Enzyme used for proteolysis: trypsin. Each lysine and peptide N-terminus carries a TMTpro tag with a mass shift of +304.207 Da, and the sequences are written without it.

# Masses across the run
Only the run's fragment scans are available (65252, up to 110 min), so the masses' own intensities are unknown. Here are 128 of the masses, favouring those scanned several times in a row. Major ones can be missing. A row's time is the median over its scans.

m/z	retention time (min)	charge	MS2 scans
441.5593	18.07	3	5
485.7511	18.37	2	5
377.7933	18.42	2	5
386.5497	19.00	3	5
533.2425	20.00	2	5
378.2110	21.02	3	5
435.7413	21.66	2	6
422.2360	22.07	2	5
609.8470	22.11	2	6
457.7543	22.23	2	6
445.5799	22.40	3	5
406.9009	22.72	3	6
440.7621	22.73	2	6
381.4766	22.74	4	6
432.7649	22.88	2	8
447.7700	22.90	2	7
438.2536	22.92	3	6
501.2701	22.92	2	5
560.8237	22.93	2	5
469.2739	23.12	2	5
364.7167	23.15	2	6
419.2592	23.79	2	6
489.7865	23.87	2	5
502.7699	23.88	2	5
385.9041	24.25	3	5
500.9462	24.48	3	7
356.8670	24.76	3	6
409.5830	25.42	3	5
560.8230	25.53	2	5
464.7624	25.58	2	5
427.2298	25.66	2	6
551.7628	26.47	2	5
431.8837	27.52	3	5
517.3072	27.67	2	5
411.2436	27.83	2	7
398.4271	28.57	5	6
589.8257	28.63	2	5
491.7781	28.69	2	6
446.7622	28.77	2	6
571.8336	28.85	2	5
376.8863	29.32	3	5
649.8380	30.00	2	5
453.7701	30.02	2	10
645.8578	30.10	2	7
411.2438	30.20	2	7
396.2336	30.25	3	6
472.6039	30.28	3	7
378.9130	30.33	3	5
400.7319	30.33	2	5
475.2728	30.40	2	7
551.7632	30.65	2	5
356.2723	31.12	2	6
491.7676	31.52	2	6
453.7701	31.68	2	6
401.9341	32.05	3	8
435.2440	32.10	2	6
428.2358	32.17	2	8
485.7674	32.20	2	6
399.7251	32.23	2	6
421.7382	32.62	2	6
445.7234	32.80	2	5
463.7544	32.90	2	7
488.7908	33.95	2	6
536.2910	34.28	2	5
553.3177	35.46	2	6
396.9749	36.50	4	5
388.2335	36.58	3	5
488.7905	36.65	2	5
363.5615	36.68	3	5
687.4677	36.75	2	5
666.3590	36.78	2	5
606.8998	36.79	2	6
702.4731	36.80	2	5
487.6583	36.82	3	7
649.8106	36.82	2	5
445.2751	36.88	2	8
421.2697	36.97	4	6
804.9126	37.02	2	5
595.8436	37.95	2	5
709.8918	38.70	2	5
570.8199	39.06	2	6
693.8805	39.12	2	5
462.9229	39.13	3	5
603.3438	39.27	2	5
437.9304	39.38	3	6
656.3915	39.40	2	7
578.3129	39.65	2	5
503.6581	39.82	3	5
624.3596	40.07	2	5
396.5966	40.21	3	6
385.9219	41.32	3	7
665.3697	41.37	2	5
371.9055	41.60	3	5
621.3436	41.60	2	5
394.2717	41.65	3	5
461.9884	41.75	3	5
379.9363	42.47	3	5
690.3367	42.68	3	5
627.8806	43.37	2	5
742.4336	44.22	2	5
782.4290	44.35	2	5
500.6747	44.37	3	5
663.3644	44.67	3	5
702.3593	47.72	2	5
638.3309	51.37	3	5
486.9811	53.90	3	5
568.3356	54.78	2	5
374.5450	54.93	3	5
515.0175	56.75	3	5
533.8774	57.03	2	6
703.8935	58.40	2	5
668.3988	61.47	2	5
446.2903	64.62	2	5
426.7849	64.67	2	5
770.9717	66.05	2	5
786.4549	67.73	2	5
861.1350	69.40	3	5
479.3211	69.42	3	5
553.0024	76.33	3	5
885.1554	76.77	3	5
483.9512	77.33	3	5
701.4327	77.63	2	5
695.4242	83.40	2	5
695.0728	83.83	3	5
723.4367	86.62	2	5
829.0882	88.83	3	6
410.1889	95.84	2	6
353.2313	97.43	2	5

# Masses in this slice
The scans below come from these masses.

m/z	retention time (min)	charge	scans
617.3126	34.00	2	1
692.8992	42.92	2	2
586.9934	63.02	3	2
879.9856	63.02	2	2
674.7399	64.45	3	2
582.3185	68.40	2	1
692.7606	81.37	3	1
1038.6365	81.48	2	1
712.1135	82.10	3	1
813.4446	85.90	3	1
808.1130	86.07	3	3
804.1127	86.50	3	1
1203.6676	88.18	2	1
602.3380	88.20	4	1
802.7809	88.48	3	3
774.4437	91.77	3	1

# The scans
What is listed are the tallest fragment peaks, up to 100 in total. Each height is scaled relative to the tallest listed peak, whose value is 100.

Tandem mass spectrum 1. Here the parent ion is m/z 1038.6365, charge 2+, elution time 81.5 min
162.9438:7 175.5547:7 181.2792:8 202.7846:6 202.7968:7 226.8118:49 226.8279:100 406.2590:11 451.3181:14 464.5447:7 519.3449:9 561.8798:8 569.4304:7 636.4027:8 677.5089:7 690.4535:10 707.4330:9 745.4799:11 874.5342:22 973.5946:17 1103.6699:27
Plausible peptides:
#1 TLGIQGVPSLVANAK (prob. 0.99)
Peak annotations: 406.2590: b1+; 451.3181: y1+; 519.3449: b2+; 636.4027: y3+; 707.4330: y4+; 874.5342: b6+; 973.5946: b7+; 1103.6699: y8+

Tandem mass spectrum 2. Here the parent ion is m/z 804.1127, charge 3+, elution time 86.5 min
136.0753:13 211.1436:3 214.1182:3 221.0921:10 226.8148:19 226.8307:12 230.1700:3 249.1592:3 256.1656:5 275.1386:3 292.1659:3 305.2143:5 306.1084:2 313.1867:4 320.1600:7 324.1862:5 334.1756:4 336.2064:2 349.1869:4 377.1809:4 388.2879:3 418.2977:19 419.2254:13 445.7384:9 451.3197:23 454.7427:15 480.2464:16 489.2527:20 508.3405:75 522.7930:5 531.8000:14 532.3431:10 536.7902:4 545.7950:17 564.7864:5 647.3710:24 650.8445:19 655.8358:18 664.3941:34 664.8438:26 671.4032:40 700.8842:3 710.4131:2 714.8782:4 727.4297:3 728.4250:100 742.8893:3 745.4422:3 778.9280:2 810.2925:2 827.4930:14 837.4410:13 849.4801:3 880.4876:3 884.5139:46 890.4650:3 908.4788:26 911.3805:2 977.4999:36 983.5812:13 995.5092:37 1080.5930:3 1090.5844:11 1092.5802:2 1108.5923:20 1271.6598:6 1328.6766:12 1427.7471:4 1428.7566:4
Plausible peptides:
#1 INDW[+3.9949]ASIYGVVGVGYGK (prob. 0.90)
Peak annotations: 136.0753: imm(Y); 214.1182: internal GVG; 221.0921: internal YG; 256.1656: internal GVV; 305.2143: tag ion; 306.1084: internal DW[+3.9949]; 313.1867: internal GVVG; 320.1600: internal YGV; 334.1756: internal IYG; 336.2064: y3++; 377.1809: internal GVGY; 418.2977: b1+; 419.2254: internal YGVV; 451.3197: y1+; 508.3405: y2+; 532.3431: b2+; 647.3710: b3+; 671.4032: y3+; 710.4131: y4-H2O+; 728.4250: y4+; 778.9280: y13-NH3++; 827.4930: y5+; 837.4410: b4+; 880.4876: a5+; 884.5139: y6+; 890.4650: b5-H2O+; 908.4788: b5+; 977.4999: b6-H2O+; 983.5812: y7+; 995.5092: b6+; 1080.5930: a7+; 1090.5844: b7-H2O+; 1108.5923: b7+; 1271.6598: b8+; 1328.6766: b9+; 1427.7471: b10+; 1428.7566: b10+ isotope

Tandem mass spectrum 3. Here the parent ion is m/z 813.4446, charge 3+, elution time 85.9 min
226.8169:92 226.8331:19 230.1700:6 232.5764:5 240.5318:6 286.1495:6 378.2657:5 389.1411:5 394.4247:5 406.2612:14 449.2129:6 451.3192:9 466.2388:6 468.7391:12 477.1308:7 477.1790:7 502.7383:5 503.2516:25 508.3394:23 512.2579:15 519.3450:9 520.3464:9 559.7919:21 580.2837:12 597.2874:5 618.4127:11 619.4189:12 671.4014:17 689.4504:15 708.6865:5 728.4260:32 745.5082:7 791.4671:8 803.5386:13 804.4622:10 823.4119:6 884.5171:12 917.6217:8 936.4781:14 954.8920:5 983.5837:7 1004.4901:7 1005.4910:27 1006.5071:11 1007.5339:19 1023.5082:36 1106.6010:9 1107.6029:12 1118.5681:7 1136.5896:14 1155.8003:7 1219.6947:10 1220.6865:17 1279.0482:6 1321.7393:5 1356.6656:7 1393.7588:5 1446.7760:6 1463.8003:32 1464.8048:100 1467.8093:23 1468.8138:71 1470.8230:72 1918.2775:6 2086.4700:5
Relative to scan 2, the neutral mass is about 28.00 Da heavier. The peaks in common include that scan's y1+, y2+, y3+, y4+, y6+ and y7+. Moved by the same mass: that scan's b5+ to 936.4781, b6+ to 1023.5082, b7+ to 1136.5896, b9+ to 1356.6656.
Plausible peptides:
#1 INDW[+31.9898]ASIYGVVGVGYGK (prob. 0.80)
Peak annotations: 451.3192: y1+; 508.3394: y2+; 671.4014: y3+; 728.4260: y4+; 884.5171: y6+; 936.4781: b5+; 983.5837: y7+; 1005.4910: b6-H2O+; 1023.5082: b6+; 1118.5681: b7-H2O+; 1136.5896: b7+; 1356.6656: b9+

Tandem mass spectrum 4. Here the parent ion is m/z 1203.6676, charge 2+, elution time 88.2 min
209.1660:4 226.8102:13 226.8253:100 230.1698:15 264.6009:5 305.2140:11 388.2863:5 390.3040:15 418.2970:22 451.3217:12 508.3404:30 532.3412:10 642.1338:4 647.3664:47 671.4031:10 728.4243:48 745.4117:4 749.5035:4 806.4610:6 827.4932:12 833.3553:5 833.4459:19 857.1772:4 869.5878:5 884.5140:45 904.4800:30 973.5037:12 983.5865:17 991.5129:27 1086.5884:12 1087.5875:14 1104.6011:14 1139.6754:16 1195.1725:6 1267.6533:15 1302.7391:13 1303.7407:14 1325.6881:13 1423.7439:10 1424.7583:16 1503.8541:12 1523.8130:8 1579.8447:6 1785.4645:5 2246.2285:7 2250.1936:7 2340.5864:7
Relative to scan 2, this peptide measures about 4.00 Da lighter. Recurring here: scan 2's b3+, y1+, y2+, y3+, y4+, y5+, y6+ and y7+. Shifted by that mass: scan 2's b4+ to 833.4459, b5+ to 904.4800, b6+ to 991.5129, b7+ to 1104.6011, b8+ to 1267.6533.
Plausible peptides:
#1 INDWASIYGVVGVGYGK (prob. 0.95)
Peak annotations: 305.2140: tag ion; 390.3040: a1+; 418.2970: b1+; 451.3217: y1+; 508.3404: y2+; 532.3412: b2+; 647.3664: b3+; 671.4031: y3+; 728.4243: y4+; 827.4932: y5+; 833.4459: b4+; 884.5140: y6+; 904.4800: b5+; 973.5037: b6-H2O+; 983.5865: y7+; 991.5129: b6+; 1086.5884: b7-H2O+; 1087.5875: b7-H2O+ isotope; 1104.6011: b7+; 1139.6754: y9+; 1267.6533: b8+; 1302.7391: y10+; 1303.7407: y10+ isotope; 1423.7439: b10+; 1424.7583: b10+ isotope; 1579.8447: b12+

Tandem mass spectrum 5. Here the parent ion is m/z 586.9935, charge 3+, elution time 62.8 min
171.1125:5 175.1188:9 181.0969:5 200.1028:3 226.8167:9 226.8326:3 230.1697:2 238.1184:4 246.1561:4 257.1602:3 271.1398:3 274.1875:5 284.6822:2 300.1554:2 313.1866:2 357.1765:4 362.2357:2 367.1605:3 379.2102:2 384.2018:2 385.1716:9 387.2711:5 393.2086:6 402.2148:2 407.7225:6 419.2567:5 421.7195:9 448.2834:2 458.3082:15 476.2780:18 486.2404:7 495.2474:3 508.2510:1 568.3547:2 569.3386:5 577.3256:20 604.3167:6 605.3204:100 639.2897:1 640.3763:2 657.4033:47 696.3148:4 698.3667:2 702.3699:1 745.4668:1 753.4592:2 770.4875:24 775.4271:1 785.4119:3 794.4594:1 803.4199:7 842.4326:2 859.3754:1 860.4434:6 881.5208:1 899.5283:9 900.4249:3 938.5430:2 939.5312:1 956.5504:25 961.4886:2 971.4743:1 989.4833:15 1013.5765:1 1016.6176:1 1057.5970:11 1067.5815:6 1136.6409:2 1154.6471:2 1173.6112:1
Plausible peptides:
#1 GGGEPTGELAQALVR (prob. 0.50)
#2 GGGEPTGELAQAIVR (prob. 0.50)
Peak annotations (top candidate): 175.1188: y1+; 200.1028: internal AQ; 257.1602: y2-NH3+; 271.1398: internal AQA; 274.1875: y2+; 300.1554: internal GEL; 313.1866: internal LAQ; 362.2357: b1+; 385.1716: internal GEPT; 387.2711: y3+; 419.2567: b2+; 448.2834: a3+; 458.3082: y4+; 476.2780: b3+; 569.3386: y5-NH3+; 577.3256: a4+; 605.3204: b4+; 640.3763: y6-NH3+; 657.4033: y6+; 702.3699: b5+; 753.4592: y7-NH3+; 770.4875: y7+; 775.4271: a6+; 785.4119: b6-H2O+; 803.4199: b6+; 842.4326: b7-H2O+; 860.4434: b7+; 881.5208: y8-H2O+; 899.5283: y8+; 938.5430: y9-H2O+; 939.5312: y9-NH3+; 956.5504: y9+; 961.4886: a8+; 971.4743: b8-H2O+; 989.4833: b8+; 1057.5970: y10+; 1136.6409: y11-H2O+; 1154.6471: y11+; 1173.6112: b10+

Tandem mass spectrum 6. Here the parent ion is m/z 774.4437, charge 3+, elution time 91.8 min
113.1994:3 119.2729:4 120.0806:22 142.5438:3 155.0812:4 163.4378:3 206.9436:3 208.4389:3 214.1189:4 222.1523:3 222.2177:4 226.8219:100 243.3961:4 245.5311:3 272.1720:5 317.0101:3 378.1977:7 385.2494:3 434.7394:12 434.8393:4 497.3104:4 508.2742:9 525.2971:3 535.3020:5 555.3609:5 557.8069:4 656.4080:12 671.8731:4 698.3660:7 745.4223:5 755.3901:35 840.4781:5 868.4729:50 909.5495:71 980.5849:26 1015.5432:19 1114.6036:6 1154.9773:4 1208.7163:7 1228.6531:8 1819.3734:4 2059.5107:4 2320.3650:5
Plausible peptides:
#1 ETYGLFVNIAPGVTGLLPR (prob. 0.99)
Peak annotations: 120.0806: imm(F); 155.0812: internal PG; 214.1189: internal VN; 272.1720: y2+; 385.2494: y3+; 535.3020: b2+; 555.3609: y5+; 656.4080: y6+; 698.3660: b3+; 755.3901: b4+; 840.4781: a5+; 868.4729: b5+; 909.5495: y9+; 980.5849: y10+; 1015.5432: b6+; 1114.6036: b7+; 1228.6531: b8+

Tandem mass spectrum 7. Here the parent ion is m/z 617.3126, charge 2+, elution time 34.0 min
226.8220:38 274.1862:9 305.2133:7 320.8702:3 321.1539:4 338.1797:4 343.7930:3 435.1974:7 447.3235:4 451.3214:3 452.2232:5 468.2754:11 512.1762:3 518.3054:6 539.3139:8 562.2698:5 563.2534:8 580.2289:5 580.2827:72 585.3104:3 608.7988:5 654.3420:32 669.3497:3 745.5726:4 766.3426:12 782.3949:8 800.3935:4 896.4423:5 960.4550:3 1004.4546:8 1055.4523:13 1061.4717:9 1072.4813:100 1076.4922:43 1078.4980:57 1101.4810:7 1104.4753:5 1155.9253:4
Plausible peptides:
#1 YADQNYR (prob. 0.99)
Peak annotations: 305.2133: tag ion; 321.1539: y2-NH3+; 338.1797: y2+; 435.1974: y3-NH3+; 452.2232: y3+; 468.2754: b1+; 539.3139: b2+; 562.2698: y4-H2O+; 563.2534: y4-NH3+; 580.2827: y4+; 608.7988: parent-NH3++; 654.3420: b3+; 766.3426: y6+; 782.3949: b4+; 896.4423: b5+

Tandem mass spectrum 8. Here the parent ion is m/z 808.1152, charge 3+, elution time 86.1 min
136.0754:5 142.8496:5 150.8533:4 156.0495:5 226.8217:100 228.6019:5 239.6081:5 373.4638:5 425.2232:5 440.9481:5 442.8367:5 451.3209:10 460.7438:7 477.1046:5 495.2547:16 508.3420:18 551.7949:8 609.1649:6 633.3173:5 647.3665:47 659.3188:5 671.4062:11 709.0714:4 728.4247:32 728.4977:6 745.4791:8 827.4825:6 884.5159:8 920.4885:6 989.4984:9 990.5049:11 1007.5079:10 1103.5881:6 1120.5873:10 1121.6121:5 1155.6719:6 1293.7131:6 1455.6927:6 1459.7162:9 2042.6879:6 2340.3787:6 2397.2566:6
Compared with scan 4, the neutral mass is about 16.00 Da heavier. The peaks in common include that scan's b3+, y1+, y2+, y3+, y4+, y5+ and y6+. Shifted by that mass: that scan's b5+ to 920.4885, b6+ to 1007.5079, b7+ to 1120.5873.
Plausible peptides:
#1 INDW[+15.9949]ASIYGVVGVGYGK (prob. 0.75)
Peak annotations: 136.0754: imm(Y); 451.3209: y1+; 508.3420: y2+; 647.3665: b3+; 671.4062: y3+; 728.4247: y4+; 827.4825: y5+; 884.5159: y6+; 920.4885: b5+; 989.4984: b6-H2O+; 1007.5079: b6+; 1103.5881: b7-NH3+; 1120.5873: b7+

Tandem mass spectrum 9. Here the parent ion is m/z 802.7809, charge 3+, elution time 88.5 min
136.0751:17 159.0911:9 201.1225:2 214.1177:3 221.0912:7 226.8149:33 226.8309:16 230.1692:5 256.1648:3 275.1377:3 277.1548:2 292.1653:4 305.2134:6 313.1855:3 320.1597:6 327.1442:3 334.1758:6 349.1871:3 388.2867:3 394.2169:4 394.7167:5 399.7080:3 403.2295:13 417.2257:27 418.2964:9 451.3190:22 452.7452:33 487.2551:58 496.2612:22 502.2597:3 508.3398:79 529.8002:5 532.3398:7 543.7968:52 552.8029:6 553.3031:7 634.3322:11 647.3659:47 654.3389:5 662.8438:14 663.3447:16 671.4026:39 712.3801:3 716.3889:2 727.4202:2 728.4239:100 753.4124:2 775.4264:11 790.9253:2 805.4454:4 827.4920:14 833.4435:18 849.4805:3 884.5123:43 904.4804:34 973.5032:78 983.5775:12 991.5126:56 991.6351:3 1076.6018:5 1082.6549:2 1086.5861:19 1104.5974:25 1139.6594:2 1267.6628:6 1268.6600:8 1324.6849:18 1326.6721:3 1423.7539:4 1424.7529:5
Same neutral mass as scan 4, at another charge and at about the same time. Shared peaks include that scan's b10+, y1+, y2+, y3+, y4+, y5+, y6+ and y7+.
Plausible peptides:
#1 INDWASIYGVVGVGYGK (prob. 0.95)
Peak annotations: 136.0751: imm(Y); 159.0911: imm(W); 201.1225: internal SI; 214.1177: internal GVG; 221.0912: internal YG; 256.1648: internal GVV; 277.1548: internal IY; 305.2134: tag ion; 313.1855: internal GVVG; 320.1597: internal YGV; 334.1758: internal IYG; 418.2964: b1+; 451.3190: y1+; 508.3398: y2+; 532.3398: b2+; 647.3659: b3+; 671.4026: y3+; 728.4239: y4+; 805.4454: a4+; 827.4920: y5+; 833.4435: b4+; 884.5123: y6+; 904.4804: b5+; 973.5032: b6-H2O+; 983.5775: y7+; 991.5126: b6+; 1076.6018: a7+; 1082.6549: y8+; 1086.5861: b7-H2O+; 1104.5974: b7+; 1267.6628: b8+; 1268.6600: b8+ isotope; 1324.6849: b9+; 1423.7539: b10+; 1424.7529: b10+ isotope

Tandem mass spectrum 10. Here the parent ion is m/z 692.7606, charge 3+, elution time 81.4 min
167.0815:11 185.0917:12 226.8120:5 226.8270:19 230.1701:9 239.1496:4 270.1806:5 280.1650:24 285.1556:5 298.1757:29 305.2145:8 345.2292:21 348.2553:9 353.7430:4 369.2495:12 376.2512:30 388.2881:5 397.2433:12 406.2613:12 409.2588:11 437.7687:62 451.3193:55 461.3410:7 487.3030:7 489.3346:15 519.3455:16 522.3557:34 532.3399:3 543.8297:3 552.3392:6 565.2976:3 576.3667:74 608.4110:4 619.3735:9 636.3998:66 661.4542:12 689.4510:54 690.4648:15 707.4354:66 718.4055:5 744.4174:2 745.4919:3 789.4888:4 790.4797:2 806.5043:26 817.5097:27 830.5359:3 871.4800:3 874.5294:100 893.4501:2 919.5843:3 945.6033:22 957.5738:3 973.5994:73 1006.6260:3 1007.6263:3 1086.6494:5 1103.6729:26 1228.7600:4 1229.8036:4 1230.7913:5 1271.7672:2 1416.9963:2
The same neutral mass as scan 1, in a different charge state and at about the same time. Recurring here: that scan's b1+, b2+, b6+, b7+, y1+, y3+, y4+ and y8+.
Plausible peptides:
#1 TLGIQGVPSLVANAK (prob. 0.99)
Peak annotations: 167.0815: internal PS-H2O; 185.0917: internal PS; 280.1650: internal PSL-H2O; 285.1556: internal QGV; 298.1757: internal PSL; 305.2145: tag ion; 397.2433: internal VPSL; 406.2613: b1+; 451.3193: y1+; 519.3455: b2+; 522.3557: y2+; 543.8297: y8-NH3++; 552.3392: y8++; 576.3667: b3+; 619.3735: y3-NH3+; 636.3998: y3+; 661.4542: a4+; 689.4510: b4+; 707.4354: y4+; 806.5043: y5+; 817.5097: b5+; 874.5294: b6+; 919.5843: y6+; 945.6033: a7+; 973.5994: b7+; 1006.6260: y7+; 1007.6263: y7+ isotope; 1086.6494: y8-NH3+; 1103.6729: y8+

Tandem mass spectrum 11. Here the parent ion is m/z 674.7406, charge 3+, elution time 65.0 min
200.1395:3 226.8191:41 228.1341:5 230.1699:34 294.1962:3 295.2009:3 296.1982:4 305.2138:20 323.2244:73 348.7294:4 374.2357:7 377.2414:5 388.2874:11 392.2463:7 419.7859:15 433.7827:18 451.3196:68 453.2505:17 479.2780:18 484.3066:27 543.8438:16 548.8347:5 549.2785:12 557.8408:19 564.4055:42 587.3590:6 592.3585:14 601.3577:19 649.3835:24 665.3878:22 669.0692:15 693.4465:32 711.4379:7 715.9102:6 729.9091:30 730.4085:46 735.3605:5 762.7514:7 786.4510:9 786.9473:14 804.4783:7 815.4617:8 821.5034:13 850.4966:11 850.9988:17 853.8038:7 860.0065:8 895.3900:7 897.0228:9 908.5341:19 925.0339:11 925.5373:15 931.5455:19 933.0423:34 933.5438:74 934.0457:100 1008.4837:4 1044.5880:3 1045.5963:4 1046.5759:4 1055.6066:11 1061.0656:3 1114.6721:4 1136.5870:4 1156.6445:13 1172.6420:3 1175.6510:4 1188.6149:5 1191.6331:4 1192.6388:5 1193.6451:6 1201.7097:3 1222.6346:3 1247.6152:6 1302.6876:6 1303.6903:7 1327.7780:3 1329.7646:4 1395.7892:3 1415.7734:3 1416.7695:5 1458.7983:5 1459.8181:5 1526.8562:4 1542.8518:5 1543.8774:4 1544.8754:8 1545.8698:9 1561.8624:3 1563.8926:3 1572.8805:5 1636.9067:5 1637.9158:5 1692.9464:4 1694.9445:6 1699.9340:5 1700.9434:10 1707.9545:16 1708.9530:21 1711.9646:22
Plausible peptides: no peptide assigned

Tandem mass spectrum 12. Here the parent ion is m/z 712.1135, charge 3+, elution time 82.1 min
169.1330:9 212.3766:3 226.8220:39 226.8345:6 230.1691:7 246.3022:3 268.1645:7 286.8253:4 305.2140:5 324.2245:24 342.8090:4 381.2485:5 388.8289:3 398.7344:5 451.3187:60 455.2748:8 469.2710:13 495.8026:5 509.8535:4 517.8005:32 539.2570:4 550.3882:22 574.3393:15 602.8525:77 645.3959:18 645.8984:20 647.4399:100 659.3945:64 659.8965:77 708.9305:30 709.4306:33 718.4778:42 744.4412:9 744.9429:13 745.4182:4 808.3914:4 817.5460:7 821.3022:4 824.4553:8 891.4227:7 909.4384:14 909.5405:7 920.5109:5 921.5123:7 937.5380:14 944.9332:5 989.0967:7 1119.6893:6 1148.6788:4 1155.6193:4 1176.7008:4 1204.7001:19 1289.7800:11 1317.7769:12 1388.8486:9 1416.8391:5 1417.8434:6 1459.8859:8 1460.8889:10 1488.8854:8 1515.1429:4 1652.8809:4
Plausible peptides:
#1 REYALPIGLVAPVK (prob. 0.99)
Peak annotations: 268.1645: internal PIG; 305.2140: tag ion; 324.2245: y3++; 381.2485: internal LPIG; 451.3187: y1+; 469.2710: b5++; 517.8005: b6++; 550.3882: y2+; 574.3393: b7++; 602.8525: b8++; 647.4399: y3+; 659.3945: b9++; 659.8965: b9++ isotope; 708.9305: b10++; 709.4306: b10++ isotope; 718.4778: y4+; 744.4412: b11++; 744.9429: b11++ isotope; 817.5460: y5+; 824.4553: b4+; 909.5405: a5+; 920.5109: b5-NH3+; 937.5380: b5+; 1176.7008: a8+; 1204.7001: b8+; 1289.7800: a9+; 1317.7769: b9+; 1388.8486: a10+; 1416.8391: b10+; 1417.8434: b10+ isotope

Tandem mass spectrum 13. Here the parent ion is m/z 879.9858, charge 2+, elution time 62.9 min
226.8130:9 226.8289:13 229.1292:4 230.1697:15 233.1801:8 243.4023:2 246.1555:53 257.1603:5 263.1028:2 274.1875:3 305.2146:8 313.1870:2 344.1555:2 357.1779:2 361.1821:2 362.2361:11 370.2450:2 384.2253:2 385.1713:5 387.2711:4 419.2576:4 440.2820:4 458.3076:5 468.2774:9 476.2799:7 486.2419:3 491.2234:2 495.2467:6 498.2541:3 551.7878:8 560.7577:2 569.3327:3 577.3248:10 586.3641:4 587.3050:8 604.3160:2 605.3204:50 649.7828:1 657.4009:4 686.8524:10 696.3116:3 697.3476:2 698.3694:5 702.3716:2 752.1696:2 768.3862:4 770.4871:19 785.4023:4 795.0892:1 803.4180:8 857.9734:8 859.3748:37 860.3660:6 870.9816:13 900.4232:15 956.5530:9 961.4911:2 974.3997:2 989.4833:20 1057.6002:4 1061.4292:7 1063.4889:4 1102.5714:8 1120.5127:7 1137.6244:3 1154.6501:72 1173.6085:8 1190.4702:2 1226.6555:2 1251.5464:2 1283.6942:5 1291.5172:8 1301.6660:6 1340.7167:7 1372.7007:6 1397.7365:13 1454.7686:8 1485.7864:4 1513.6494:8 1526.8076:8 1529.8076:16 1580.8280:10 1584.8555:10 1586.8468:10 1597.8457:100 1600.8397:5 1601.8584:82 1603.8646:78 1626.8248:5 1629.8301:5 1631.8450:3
Plausible peptides:
#1 GGGEPTGELAQALVR (prob. 0.50)
#2 GGGEPTGELAQAIVR (prob. 0.50)
Peak annotations (top candidate): 257.1603: y2-NH3+; 274.1875: y2+; 305.2146: tag ion; 313.1870: internal LAQ; 362.2361: b1+; 370.2450: y3-NH3+; 384.2253: internal LAQA; 385.1713: internal GEPT; 387.2711: y3+; 419.2576: b2+; 458.3076: y4+; 476.2799: b3+; 498.2541: internal PTGEL; 577.3248: a4+; 586.3641: y5+; 587.3050: b4-H2O+; 605.3204: b4+; 657.4009: y6+; 702.3716: b5+; 770.4871: y7+; 803.4180: b6+; 870.9816: parent-H2O++; 956.5530: y9+; 961.4911: a8+; 989.4833: b8+; 1057.6002: y10+; 1102.5714: b9+; 1137.6244: y11-NH3+; 1154.6501: y11+; 1173.6085: b10+; 1283.6942: y12+; 1301.6660: b11+; 1340.7167: y13+; 1372.7007: b12+; 1397.7365: y14+; 1485.7864: b13+; 1584.8555: b14+
Apparently also in the isolation window: YTESDYGMFDAR [z=2] - 246.1555: y2+; 361.1821: y3+; 696.3116: y6+; 698.3694: b3+; 785.4023: b4+; 859.3748: y7+; 900.4232: b5+; 974.3997: y8+; 1061.4292: y9+; 1063.4889: b6+; 1120.5127: b7+; 1190.4702: y10+; 1251.5464: b8+; 1291.5172: y11+; 1513.6494: b10+

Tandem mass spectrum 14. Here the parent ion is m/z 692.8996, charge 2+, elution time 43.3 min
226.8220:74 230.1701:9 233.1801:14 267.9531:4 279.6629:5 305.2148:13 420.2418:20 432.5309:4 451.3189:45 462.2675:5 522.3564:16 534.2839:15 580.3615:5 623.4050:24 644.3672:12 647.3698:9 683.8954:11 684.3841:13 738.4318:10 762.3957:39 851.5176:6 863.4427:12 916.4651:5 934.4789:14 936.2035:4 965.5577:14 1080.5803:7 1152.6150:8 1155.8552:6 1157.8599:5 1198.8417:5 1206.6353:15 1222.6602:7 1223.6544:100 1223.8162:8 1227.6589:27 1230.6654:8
Plausible peptides:
#1 DNLDTAK (prob. 0.99)
Peak annotations: 305.2148: tag ion; 420.2418: b1+; 451.3189: y1+; 522.3564: y2+; 534.2839: b2+; 623.4050: y3+; 647.3698: b3+; 683.8954: parent-H2O++; 684.3841: parent-NH3++; 738.4318: y4+; 762.3957: b4+; 851.5176: y5+; 863.4427: b5+; 916.4651: b6-H2O+; 934.4789: b6+; 965.5577: y6+

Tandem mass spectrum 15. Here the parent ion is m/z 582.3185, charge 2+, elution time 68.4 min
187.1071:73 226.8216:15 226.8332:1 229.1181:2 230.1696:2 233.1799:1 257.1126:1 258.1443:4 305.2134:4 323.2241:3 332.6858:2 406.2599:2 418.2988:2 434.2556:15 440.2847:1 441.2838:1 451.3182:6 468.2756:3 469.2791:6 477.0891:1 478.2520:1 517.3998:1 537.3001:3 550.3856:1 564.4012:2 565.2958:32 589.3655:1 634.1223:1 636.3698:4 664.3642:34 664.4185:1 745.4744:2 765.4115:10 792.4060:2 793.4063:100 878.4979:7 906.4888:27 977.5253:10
Plausible peptides:
#1 EMVELAPA (prob. 0.99)
Peak annotations: 187.1071: y2+; 229.1181: internal VE; 258.1443: y3+; 305.2134: tag ion; 406.2599: a1+; 434.2556: b1+; 537.3001: a2+; 565.2958: b2+; 636.3698: a3+; 664.3642: b3+; 765.4115: a4+; 793.4063: b4+; 878.4979: a5+; 906.4888: b5+; 977.5253: b6+

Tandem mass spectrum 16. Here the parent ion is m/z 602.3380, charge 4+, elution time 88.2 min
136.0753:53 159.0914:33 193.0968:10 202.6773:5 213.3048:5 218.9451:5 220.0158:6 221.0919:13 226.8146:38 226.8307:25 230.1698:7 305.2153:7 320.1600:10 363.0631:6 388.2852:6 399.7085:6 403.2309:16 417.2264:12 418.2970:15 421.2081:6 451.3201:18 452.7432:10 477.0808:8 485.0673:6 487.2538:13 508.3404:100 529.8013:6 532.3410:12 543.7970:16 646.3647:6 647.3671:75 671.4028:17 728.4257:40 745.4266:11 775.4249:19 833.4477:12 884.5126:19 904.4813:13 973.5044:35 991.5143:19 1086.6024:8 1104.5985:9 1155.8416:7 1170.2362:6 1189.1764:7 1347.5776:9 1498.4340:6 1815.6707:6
Same neutral mass as scan 9, at another charge and at about the same time. Recurring here: that scan's b5+, b6+, b7+, y1+, y2+, y3+, y4+ and y6+.
Plausible peptides:
#1 INDWASIYGVVGVGYGK (prob. 0.95)
Peak annotations: 136.0753: imm(Y); 159.0914: imm(W); 193.0968: internal YG-CO; 221.0919: internal YG; 305.2153: tag ion; 320.1600: internal YGV; 418.2970: b1+; 421.2081: internal SIYG; 451.3201: y1+; 508.3404: y2+; 532.3410: b2+; 647.3671: b3+; 671.4028: y3+; 728.4257: y4+; 833.4477: b4+; 884.5126: y6+; 904.4813: b5+; 973.5044: b6-H2O+; 991.5143: b6+; 1104.5985: b7+

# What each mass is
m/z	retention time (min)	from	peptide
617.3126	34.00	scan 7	YADQNYR
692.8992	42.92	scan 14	DNLDTAK
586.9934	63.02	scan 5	GGGEPTGELAQALVR (I or L uncertain)
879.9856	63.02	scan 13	GGGEPTGELAQALVR (I or L uncertain)
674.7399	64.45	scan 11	no label
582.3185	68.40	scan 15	EMVELAPA
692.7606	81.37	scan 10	TLGIQGVPSLVANAK
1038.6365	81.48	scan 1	TLGIQGVPSLVANAK
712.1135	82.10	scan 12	REYALPIGLVAPVK
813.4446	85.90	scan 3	INDW[+31.9898]ASIYGVVGVGYGK (uncertain)
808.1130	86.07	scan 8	INDW[+15.9949]ASIYGVVGVGYGK (uncertain)
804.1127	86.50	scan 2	INDW[+3.9949]ASIYGVVGVGYGK
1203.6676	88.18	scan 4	INDWASIYGVVGVGYGK
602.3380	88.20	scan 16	INDWASIYGVVGVGYGK
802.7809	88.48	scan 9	INDWASIYGVVGVGYGK
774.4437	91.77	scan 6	ETYGLFVNIAPGVTGLLPR